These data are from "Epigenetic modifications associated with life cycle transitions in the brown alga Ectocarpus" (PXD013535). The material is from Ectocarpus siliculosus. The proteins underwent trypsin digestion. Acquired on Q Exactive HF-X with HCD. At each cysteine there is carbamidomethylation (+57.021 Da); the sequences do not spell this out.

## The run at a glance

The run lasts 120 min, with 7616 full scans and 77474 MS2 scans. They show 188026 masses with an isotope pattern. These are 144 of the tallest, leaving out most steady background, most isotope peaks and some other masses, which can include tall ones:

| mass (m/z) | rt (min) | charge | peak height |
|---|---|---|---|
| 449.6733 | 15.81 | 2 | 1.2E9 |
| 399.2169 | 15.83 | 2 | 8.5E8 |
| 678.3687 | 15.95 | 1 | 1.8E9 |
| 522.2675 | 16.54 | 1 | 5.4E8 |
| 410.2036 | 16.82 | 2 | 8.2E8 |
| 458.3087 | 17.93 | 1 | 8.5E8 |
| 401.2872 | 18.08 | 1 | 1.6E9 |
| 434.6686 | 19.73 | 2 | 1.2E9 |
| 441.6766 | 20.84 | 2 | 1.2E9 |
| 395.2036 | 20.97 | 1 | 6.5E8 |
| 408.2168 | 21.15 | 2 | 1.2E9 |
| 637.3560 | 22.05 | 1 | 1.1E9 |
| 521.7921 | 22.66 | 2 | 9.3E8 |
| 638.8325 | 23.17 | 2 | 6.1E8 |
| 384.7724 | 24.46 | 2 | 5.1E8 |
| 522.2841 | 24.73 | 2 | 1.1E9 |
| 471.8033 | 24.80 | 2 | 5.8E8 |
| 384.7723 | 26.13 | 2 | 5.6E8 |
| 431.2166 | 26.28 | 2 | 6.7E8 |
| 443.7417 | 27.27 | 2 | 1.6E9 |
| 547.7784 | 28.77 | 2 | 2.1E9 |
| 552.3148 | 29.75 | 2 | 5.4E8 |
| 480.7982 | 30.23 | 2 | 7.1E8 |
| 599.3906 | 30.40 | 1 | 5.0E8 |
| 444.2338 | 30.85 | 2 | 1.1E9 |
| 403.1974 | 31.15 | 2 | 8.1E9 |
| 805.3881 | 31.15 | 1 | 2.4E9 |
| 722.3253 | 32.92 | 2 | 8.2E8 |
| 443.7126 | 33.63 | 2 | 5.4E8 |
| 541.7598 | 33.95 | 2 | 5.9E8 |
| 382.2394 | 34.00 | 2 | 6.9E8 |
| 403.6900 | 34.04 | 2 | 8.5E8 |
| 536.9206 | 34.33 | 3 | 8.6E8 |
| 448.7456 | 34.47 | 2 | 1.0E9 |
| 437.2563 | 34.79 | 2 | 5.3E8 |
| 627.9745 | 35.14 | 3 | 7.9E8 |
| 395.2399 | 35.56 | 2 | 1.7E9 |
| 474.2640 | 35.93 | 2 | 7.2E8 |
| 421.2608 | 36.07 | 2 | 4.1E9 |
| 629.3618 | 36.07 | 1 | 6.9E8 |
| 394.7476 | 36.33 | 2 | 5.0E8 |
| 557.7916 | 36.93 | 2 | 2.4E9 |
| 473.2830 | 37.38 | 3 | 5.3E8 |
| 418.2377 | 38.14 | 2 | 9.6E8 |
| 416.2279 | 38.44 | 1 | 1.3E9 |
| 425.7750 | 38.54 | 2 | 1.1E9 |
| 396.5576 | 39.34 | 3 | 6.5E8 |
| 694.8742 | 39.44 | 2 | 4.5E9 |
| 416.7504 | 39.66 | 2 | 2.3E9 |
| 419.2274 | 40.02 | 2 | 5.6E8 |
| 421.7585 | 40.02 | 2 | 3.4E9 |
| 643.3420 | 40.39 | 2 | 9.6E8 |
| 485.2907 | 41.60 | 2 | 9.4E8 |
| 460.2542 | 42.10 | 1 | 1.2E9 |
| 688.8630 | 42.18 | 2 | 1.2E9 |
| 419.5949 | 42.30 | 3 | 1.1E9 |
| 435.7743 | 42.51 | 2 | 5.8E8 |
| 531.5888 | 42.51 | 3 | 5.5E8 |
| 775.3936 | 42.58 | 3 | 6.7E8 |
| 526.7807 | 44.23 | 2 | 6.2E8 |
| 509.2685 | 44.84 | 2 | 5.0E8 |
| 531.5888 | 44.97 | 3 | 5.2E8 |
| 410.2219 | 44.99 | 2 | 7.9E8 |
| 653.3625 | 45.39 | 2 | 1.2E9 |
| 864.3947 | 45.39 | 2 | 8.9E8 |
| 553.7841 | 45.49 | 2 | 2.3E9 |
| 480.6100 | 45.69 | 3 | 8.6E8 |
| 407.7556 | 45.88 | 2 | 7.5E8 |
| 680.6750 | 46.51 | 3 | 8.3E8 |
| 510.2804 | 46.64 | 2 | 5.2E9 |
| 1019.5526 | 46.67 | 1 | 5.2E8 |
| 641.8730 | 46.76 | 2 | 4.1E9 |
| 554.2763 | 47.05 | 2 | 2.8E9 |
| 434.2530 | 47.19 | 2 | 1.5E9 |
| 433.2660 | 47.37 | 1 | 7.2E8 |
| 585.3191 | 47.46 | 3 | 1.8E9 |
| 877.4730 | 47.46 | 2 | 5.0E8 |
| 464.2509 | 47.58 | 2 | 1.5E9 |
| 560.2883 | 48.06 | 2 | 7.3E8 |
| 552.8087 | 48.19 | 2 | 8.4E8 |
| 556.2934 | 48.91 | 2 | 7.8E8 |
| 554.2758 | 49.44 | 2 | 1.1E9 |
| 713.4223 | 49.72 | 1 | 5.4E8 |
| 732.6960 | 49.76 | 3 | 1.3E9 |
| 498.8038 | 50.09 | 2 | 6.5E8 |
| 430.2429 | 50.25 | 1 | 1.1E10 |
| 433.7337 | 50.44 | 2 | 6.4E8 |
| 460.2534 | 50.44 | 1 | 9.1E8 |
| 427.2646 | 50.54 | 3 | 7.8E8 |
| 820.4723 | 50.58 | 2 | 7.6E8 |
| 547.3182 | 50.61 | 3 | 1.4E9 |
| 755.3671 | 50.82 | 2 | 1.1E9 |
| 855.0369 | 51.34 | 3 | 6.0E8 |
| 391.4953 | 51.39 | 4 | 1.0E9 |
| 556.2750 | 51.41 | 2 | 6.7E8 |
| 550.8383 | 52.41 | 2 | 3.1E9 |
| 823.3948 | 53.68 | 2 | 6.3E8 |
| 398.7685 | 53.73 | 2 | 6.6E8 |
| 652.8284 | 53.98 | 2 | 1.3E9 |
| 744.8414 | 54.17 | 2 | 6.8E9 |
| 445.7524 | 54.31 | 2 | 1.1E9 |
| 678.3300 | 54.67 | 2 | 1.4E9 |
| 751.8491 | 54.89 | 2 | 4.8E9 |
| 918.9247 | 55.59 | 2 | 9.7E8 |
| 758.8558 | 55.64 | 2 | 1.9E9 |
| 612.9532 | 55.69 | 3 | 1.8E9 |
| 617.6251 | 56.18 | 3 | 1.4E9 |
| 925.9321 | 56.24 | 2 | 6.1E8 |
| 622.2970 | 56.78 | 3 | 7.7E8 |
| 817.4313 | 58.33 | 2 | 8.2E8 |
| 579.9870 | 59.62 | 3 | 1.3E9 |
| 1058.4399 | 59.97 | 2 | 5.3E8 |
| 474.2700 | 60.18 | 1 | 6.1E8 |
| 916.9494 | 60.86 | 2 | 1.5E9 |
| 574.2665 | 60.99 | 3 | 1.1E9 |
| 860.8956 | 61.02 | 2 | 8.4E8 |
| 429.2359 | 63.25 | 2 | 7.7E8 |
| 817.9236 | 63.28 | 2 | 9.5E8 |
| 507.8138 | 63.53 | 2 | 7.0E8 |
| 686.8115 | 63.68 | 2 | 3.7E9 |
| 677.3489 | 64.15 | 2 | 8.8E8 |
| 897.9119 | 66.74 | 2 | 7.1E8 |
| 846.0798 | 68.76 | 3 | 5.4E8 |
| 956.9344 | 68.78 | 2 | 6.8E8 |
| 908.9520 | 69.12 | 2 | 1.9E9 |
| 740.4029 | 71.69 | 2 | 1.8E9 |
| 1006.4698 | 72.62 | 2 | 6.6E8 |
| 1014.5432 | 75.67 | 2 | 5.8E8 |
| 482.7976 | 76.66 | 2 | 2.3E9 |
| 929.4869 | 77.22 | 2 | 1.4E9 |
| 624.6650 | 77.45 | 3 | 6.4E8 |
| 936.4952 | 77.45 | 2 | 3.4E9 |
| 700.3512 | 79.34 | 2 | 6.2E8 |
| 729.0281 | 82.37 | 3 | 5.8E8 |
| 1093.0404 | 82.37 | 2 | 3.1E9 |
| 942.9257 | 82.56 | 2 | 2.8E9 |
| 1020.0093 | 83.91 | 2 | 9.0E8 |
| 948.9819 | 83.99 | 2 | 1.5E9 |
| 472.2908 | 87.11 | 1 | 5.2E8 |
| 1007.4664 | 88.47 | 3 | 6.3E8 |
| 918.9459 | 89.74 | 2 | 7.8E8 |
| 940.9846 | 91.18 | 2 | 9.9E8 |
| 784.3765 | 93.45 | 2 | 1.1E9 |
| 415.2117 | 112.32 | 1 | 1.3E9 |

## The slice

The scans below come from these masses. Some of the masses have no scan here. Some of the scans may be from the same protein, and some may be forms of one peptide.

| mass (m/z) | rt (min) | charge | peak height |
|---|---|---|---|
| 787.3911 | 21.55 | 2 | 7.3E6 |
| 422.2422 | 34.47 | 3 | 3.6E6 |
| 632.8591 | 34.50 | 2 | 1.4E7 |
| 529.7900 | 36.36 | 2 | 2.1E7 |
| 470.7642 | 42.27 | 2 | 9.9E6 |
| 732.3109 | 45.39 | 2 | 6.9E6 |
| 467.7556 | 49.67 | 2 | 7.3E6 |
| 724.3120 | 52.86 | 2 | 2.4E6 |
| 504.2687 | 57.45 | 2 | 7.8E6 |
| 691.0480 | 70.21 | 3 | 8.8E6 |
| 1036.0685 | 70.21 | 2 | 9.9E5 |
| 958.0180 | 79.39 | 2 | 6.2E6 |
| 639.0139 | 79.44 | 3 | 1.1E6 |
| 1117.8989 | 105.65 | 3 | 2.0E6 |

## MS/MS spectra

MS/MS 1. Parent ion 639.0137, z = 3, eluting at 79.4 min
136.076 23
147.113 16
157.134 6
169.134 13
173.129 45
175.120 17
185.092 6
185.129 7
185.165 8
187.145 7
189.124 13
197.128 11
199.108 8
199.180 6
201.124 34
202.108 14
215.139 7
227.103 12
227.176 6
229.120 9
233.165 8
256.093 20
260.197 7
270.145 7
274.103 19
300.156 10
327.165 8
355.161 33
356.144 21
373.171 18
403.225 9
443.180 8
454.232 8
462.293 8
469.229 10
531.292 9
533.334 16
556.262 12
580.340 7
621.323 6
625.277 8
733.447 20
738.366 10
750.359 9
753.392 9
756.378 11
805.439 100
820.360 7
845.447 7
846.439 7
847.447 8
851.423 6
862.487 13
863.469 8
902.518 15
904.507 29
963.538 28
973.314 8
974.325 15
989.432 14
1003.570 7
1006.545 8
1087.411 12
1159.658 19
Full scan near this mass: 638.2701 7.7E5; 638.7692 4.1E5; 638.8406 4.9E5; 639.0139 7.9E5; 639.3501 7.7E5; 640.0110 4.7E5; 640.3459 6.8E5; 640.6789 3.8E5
Marked peaks:
147.113	y1
260.197	y2
462.293	y4
533.334	y5
733.447	y7
862.487	y8
963.538	y9
1159.658	y11
201.124	b2
756.378	b7
805.439	y15-H2O++
270.145	b3-H2O
738.366	b7-H2O
173.129	a2
356.144	int(PEE)
443.180	int(SPEE)
469.229	int(PEEL)
Candidate: SLSPEELPVTESLATTLK
Confidence: 0.99
Could also be: none close

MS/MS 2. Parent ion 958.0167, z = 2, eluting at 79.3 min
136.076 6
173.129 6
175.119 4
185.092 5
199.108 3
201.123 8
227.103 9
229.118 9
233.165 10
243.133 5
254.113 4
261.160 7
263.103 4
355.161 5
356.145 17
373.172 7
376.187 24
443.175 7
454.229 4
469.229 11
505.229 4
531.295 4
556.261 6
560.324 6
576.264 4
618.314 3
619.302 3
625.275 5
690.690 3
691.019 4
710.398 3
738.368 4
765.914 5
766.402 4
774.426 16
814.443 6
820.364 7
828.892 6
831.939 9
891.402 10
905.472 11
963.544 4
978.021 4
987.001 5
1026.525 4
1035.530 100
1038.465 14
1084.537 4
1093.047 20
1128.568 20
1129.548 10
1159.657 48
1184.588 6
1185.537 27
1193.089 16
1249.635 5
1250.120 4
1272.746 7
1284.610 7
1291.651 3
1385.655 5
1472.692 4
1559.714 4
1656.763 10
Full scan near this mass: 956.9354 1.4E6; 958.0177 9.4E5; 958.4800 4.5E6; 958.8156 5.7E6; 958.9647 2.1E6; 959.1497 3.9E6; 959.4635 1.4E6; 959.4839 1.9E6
Same neutral mass as scan 1, in a different charge state and at about the same time. Recurring here: that scan's b2, y9 and y11.
Marked peaks:
963.544	y9
1159.657	y11
1272.746	y12
765.914	y14++
814.443	y15++
201.123	b2
625.275	b6-H2O
738.368	b7-H2O
1035.530	b10-H2O
173.129	a2
356.145	int(PEE)
443.175	int(SPEE)
469.229	int(PEEL)
Candidate: SLSPEELPVTESLATTLK
Confidence: 0.90
Could also be: none close

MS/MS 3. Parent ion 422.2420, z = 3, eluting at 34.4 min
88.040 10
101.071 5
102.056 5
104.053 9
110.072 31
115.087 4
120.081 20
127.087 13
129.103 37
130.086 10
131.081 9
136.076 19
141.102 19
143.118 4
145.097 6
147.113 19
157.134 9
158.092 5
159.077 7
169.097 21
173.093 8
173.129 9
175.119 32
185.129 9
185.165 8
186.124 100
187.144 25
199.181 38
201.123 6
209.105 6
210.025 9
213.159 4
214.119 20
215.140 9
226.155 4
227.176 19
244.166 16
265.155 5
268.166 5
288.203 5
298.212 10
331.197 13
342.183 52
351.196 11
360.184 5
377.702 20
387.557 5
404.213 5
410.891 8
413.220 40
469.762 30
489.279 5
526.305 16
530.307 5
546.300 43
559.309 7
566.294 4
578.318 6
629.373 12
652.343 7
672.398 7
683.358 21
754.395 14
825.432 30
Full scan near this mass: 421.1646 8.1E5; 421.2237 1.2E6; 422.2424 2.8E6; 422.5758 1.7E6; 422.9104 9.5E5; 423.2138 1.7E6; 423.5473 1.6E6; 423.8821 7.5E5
Marked peaks:
175.119	y1
288.203	y2
489.279	y4
546.300	y5
683.358	y6
342.183	y6++
754.395	y7
377.702	y7++
825.432	y8
413.220	y8++
469.762	y9++
526.305	y10++
214.119	b2
158.092	y1-NH3
404.213	y8-H2O++
186.124	a2
157.134	int(IA-CO)
173.129	int(SL-CO)
185.129	int(IA)
185.165	int(VL-CO)
199.181	int(LI-CO)
201.123	int(SL)
209.105	int(AH)
213.159	int(VL)
227.176	int(LI)
298.212	int(LIA)
110.072	H immonium
Candidate: NVLIAAHGNSLR
Confidence: 0.99
Could also be: none close

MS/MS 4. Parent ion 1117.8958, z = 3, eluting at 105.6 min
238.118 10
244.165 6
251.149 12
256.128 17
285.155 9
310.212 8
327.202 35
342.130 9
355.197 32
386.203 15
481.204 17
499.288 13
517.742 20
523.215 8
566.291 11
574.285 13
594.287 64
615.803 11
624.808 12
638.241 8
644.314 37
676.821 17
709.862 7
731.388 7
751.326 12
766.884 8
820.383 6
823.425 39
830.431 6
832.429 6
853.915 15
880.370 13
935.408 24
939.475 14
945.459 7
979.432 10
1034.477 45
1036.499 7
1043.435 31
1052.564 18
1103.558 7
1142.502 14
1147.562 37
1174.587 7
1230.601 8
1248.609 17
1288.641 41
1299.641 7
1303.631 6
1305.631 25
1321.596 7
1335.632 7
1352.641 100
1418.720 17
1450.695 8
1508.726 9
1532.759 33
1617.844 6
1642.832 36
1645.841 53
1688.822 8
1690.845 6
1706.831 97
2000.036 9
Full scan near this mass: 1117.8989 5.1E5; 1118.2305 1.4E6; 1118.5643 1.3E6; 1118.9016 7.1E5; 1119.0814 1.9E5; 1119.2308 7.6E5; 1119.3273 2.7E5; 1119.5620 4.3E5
Marked peaks:
523.215	y4
638.241	y5
751.326	y6
880.370	y7
1043.435	y8
1142.502	y9
1352.641	y11
676.821	y11++
1508.726	y13
1706.831	y15
853.915	y15++
251.149	b2
481.204	b4
594.287	b5
820.383	b7
935.408	b8
1034.477	b9
517.742	b9++
1147.562	b10
574.285	b10++
1248.609	b11
624.808	b11++
1305.631	b12
1418.720	b13
709.862	b13++
1532.759	b14
766.884	b14++
1645.841	b15
823.425	b15++
2000.036	b19
979.432	y8-CH4SO
1288.641	y11-CH4SO
1642.832	y15-CH4SO
1688.822	y15-H2O
1230.601	b11-H2O
615.803	b11-H2O++
644.314	b12-H2O++
566.291	a5
1617.844	a15
238.118	int(PTG-H2O)
256.128	int(PTG)
285.155	int(GLN)
310.212	int(VPL)
342.130	int(PED)
355.197	int(PTGV)
386.203	int(TGLN)
Candidate: HLDDIPEDVLTGLNIPTGVPLVYELDDNM[Oxidation]K
Confidence: 0.99
Could also be: none close

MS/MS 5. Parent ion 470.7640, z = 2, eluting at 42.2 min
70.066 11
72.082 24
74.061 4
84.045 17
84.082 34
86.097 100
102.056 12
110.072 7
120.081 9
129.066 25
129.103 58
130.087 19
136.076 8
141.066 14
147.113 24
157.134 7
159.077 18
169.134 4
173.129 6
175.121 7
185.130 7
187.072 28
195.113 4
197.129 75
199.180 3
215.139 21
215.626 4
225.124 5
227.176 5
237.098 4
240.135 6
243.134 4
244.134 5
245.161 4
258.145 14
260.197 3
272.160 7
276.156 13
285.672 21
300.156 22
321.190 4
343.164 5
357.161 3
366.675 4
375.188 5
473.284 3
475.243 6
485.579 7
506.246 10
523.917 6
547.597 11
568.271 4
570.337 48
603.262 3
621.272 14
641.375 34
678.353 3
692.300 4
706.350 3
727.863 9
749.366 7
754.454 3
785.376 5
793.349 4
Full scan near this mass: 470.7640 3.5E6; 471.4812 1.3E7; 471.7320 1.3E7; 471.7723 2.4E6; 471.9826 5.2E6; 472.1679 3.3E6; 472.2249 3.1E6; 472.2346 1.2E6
Marked peaks:
175.121	y1
473.284	y4
570.337	y5
285.672	y5++
641.375	y6
321.190	y6++
754.454	y7
187.072	b2
300.156	b3
159.077	a2
272.160	a3
70.066	P immonium
84.045	Q-NH3 immonium
86.097	L/I immonium
Candidate: DAIAPLQGR
Confidence: 0.99
Could also be: none close

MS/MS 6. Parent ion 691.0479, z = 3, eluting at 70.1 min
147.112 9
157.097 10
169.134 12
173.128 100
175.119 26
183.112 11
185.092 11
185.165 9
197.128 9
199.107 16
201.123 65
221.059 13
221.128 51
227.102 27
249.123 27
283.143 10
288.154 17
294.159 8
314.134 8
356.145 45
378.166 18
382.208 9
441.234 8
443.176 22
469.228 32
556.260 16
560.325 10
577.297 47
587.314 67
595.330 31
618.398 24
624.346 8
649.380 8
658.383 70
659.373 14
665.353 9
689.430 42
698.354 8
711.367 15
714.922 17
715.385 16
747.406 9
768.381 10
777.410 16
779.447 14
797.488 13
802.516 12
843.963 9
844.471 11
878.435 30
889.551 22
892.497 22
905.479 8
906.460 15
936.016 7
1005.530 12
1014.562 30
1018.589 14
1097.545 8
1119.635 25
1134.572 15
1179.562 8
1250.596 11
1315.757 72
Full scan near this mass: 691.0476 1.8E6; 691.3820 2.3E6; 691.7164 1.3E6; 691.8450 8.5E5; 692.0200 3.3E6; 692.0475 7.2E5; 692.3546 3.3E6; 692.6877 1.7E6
Relative to scan 1, this peptide measures about 156.10 Da heavier. Recurring here: that scan's b2. Shifted by that mass: that scan's y4 to 618.398 (y5 here), y5 to 689.430 (y6 here), y7 to 889.551 (y8 here), y8 to 1018.589 (y9 here), y9 to 1119.635 (y10 here).
Marked peaks:
175.119	y1
618.398	y5
689.430	y6
802.516	y7
889.551	y8
1018.589	y9
1119.635	y10
560.325	y10++
1315.757	y12
658.383	y12++
714.922	y13++
779.447	y14++
843.963	y15++
892.497	y16++
595.330	y16+++
936.016	y17++
624.346	y17+++
201.123	b2
288.154	b3
649.380	y12-H2O++
183.112	b2-H2O
173.128	a2
157.097	int(SP-CO)
169.134	int(PV-CO)
185.092	int(SP)
197.128	int(PV)
199.107	int(PE-CO)
227.102	int(PE)
314.134	int(SPE)
356.145	int(PEE)
443.176	int(SPEE)
469.228	int(PEEL)
665.353	int(PEELPV)
844.471	y15++ isotope
Candidate: SLSPEELPVTESLATTLKR
Confidence: 0.99
Could also be: none close
Another precursor seems to contribute: VTEPGNIIASDVYQPSLDR, charge 3, m/z 692.02; its peaks: y5 587.314, b7 711.367, y7 878.435, b11 1097.545, y10 1179.562, y11 1250.596

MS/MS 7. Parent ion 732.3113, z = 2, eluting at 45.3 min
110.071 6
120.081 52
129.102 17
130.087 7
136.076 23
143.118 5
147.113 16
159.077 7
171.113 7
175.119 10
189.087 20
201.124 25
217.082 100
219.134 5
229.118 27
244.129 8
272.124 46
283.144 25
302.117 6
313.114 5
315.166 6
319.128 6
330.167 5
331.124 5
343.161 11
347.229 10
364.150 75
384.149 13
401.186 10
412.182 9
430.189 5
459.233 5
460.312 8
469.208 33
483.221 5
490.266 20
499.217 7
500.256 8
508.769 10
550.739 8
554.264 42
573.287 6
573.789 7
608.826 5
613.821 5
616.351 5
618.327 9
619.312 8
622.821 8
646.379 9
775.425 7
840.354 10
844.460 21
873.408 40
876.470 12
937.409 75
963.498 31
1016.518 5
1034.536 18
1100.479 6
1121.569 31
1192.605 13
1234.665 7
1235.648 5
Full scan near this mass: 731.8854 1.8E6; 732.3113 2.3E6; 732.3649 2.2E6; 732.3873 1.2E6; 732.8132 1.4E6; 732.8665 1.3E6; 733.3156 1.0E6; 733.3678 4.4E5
Marked peaks:
147.113	y1
554.264	y4
840.354	y7
937.409	y8
469.208	y8++
1100.479	y9
550.739	y9++
217.082	b2
364.150	b3
129.102	y1-H2O
130.087	y1-NH3
490.266	y4-CH4SO
873.408	y8-CH4SO
189.087	a2
384.149	int(PGND)
120.081	F immonium
136.076	Y immonium
Candidate: SEFYPGNDPM[Oxidation]YK
Confidence: 0.99
Could also be: none close
Another precursor seems to contribute: GDVASASTEADLTVK, charge 2, m/z 732.36; its peaks: b3 272.124, b4 343.161, y3 347.229, y4 460.312, y6 646.379, y7 775.425, y8 876.470, y9 963.498, y10 1034.536, y11 1121.569, y12 1192.605

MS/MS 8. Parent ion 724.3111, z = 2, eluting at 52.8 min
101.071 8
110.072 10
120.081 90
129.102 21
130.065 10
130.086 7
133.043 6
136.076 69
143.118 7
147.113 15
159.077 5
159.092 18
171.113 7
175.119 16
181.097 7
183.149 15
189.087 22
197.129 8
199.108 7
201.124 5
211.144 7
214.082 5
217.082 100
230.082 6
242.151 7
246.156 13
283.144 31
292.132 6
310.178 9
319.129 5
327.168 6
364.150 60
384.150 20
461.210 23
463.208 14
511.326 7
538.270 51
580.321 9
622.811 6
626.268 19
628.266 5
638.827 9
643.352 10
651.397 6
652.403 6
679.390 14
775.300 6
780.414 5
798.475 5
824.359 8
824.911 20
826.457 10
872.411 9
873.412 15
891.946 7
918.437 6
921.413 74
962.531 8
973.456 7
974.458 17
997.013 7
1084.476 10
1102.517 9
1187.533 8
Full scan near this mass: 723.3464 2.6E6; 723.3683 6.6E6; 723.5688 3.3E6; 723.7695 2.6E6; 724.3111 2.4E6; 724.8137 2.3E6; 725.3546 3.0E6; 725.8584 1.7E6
Relative to scan 7, the neutral mass is about 16.00 Da lighter. The peaks in common include scan 7's b2, b3 and y1. Shifted by that mass, divided by the ion's charge: scan 7's y4 to 538.270, y7 to 824.359, y8 to 921.413, y8++ to 461.210, y9 to 1084.476.
Marked peaks:
147.113	y1
310.178	y2
538.270	y4
824.359	y7
921.413	y8
461.210	y8++
1084.476	y9
217.082	b2
364.150	b3
129.102	y1-H2O
130.086	y1-NH3
189.087	a2
384.150	int(PGND)
120.081	F immonium
136.076	Y immonium
Candidate: SEFYPGNDPMYK
Confidence: 0.99
Could also be: none close
Another precursor seems to contribute: RTPPAGVFYQGWSATPIANGSLGHDIHHPRGDAK, charge 5, m/z 722.97; its peaks: b6 580.321, y6 643.352, b7 679.390, y7 780.414, b8 826.457

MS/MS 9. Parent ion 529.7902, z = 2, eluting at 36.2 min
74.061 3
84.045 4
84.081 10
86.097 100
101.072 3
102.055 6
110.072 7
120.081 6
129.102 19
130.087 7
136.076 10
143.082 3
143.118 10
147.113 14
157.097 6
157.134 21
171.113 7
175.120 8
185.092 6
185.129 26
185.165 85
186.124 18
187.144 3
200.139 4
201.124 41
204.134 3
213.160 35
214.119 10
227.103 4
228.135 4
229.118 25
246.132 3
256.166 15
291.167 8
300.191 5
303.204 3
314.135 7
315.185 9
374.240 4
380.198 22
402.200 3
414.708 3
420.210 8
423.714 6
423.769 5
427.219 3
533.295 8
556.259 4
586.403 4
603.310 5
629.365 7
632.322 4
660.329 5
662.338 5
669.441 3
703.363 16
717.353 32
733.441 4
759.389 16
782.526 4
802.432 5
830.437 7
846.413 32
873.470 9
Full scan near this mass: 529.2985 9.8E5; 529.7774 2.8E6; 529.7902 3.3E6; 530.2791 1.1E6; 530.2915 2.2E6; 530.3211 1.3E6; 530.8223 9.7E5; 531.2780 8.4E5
Marked peaks:
147.113	y1
204.134	y2
291.167	y3
420.210	y4
533.295	y5
662.338	y6
759.389	y7
380.198	y7++
423.714	y8++
213.160	b2
300.191	b3
129.102	y1-H2O
130.087	y1-NH3
186.124	y2-H2O
402.200	y4-H2O
414.708	y8-H2O++
185.165	a2
157.097	int(SP-CO)
185.092	int(SP)
201.124	int(IS)
227.103	int(PE)
314.135	int(SPE)
427.219	int(ISPE)
556.259	int(PEIES)
84.045	E-H2O immonium
84.081	K-NH3 immonium
86.097	L/I immonium
102.055	E immonium
Candidate: VISPEIESGK
Confidence: 0.99
Could also be: none close
Another precursor seems to contribute: DLIGGPNSGTK, charge 2, m/z 529.78; its peaks: b2 229.118, y6 603.310, y7 660.329, y8 717.353, y9 830.437

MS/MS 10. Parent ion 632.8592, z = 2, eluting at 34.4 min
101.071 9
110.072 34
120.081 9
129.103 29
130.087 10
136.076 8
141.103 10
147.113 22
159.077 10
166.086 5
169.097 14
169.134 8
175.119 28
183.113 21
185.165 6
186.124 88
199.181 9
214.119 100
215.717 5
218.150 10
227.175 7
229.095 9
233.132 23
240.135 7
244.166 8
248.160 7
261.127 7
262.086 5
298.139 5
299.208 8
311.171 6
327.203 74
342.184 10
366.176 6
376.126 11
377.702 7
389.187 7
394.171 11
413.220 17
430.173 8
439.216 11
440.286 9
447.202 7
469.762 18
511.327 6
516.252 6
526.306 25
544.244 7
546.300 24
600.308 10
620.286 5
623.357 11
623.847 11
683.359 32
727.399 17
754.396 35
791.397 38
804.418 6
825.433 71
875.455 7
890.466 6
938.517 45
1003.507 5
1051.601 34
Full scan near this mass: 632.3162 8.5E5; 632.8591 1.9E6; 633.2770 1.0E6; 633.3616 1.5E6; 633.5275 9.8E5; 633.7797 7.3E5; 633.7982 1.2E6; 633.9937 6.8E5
The same neutral mass as scan 3, in a different charge state and at about the same time. Recurring here: scan 3's y6, y6++, y7, y7++, y8, y8++, y9++ and y10++.
Marked peaks:
175.119	y1
546.300	y5
683.359	y6
342.184	y6++
754.396	y7
377.702	y7++
825.433	y8
413.220	y8++
938.517	y9
469.762	y9++
1051.601	y10
526.306	y10++
214.119	b2
327.203	b3
440.286	b4
511.327	b5
186.124	a2
299.208	a3
199.181	int(LI-CO)
227.175	int(LI)
110.072	H immonium
Candidate: NVLIAAHGNSLR
Confidence: 0.99
Could also be: none close
Another precursor seems to contribute: GGNM[Oxidation]VPAM[Oxidation]IDTK, charge 2, m/z 633.30; its peaks: y1 147.113, b3 229.095, y2 248.160, b4 376.126, y7 791.397, y8 890.466

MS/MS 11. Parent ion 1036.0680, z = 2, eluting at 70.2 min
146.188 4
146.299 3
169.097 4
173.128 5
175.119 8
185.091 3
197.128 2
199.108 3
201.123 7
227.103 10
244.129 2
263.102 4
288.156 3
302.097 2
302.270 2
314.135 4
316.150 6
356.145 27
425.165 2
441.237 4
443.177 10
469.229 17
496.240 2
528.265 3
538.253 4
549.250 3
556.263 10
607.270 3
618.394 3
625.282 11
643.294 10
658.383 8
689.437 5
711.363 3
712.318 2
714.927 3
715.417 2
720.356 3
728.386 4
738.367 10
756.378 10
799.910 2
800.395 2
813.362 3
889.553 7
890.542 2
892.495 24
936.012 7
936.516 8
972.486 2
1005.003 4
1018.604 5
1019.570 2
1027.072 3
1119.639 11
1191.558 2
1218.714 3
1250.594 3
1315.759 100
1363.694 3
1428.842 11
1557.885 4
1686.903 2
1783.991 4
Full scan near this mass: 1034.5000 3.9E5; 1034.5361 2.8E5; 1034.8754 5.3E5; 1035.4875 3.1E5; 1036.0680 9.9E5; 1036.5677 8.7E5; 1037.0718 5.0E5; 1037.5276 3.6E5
The same neutral mass as scan 6, at another charge and at about the same time. Shared peaks include that scan's y6, y8, y10, y12, y12++, y13++, y16++ and y17++.
Marked peaks:
175.119	y1
618.394	y5
689.437	y6
889.553	y8
1119.639	y10
1218.714	y11
1315.759	y12
658.383	y12++
1428.842	y13
714.927	y13++
1557.885	y14
1783.991	y16
892.495	y16++
936.012	y17++
201.123	b2
288.156	b3
643.294	b6
756.378	b7
496.240	b5-H2O
625.282	b6-H2O
738.367	b7-H2O
173.128	a2
728.386	a7
1027.072	precursor-H2O++
185.091	int(SP)
197.128	int(PV)
199.108	int(PE-CO)
227.103	int(PE)
314.135	int(SPE)
356.145	int(PEE)
443.177	int(SPEE)
469.229	int(PEEL)
936.516	y17++ isotope
Candidate: SLSPEELPVTESLATTLKR
Confidence: 0.99
Could also be: none close

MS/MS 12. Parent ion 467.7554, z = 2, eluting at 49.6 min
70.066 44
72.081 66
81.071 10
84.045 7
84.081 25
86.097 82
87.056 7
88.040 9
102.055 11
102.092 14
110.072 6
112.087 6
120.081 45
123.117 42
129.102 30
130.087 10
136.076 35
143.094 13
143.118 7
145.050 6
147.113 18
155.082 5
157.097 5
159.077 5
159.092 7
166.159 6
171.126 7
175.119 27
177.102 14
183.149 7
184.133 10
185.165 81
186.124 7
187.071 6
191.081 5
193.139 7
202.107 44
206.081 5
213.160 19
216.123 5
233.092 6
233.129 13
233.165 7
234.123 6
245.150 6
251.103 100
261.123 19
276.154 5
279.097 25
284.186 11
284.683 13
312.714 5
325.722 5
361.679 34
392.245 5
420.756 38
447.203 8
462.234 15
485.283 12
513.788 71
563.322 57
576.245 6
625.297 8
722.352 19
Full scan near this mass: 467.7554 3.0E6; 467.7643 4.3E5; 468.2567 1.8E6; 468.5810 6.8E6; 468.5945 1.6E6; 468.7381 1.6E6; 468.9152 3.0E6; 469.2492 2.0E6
Marked peaks:
147.113	y1
276.154	y2
462.234	y3
625.297	y4
722.352	y5
361.679	y5++
213.160	b2
129.102	y1-H2O
130.087	y1-NH3
185.165	a2
447.203	int(PYW)
576.245	int(PYWE)
70.066	P immonium
72.081	V immonium
84.045	E-H2O immonium
84.081	K-NH3 immonium
86.097	L/I immonium
102.055	E immonium
136.076	Y immonium
159.092	W immonium
Candidate: VLPYWEK
Confidence: 0.95
Could also be: none close

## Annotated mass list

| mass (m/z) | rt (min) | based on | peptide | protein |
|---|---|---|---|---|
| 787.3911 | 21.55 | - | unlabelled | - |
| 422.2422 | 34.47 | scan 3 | NVLIAAHGNSLR | Phosphoglycerate mutase (D8LJG3) |
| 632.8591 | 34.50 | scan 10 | NVLIAAHGNSLR | Phosphoglycerate mutase (D8LJG3) |
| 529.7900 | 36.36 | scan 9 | VISPEIESGK | Phosphoglycerate mutase (D8LJG3) |
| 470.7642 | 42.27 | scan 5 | DAIAPLQGR | Phosphoglycerate mutase (D8LJG3) |
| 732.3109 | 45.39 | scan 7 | SEFYPGNDPM[Oxidation]YK | Phosphoglycerate mutase (D8LJG3) |
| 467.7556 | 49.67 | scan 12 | VLPYWEK | Phosphoglycerate mutase (D8LJG3) |
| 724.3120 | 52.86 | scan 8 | SEFYPGNDPMYK | Phosphoglycerate mutase (D8LJG3) |
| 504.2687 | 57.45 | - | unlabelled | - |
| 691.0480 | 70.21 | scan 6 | SLSPEELPVTESLATTLKR | Phosphoglycerate mutase (D8LJG3) |
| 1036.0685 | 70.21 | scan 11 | SLSPEELPVTESLATTLKR | Phosphoglycerate mutase (D8LJG3) |
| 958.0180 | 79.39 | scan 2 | SLSPEELPVTESLATTLK | Phosphoglycerate mutase (D8LJG3) |
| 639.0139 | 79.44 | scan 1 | SLSPEELPVTESLATTLK | Phosphoglycerate mutase (D8LJG3) |
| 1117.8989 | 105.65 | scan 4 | HLDDIPEDVLTGLNIPTGVPLVYELDDNM[Oxidation]K | Phosphoglycerate mutase (D8LJG3) |

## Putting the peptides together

- Scans 1, 2, 3, 4, 5, 6, 7, 8, 9, 10, 11 and 12: 8 peptides of Phosphoglycerate mutase (Esi_0254_0031, D8LJG3). These scans cover residues 159-218, 223-252 and 258-266 of its 294 residues.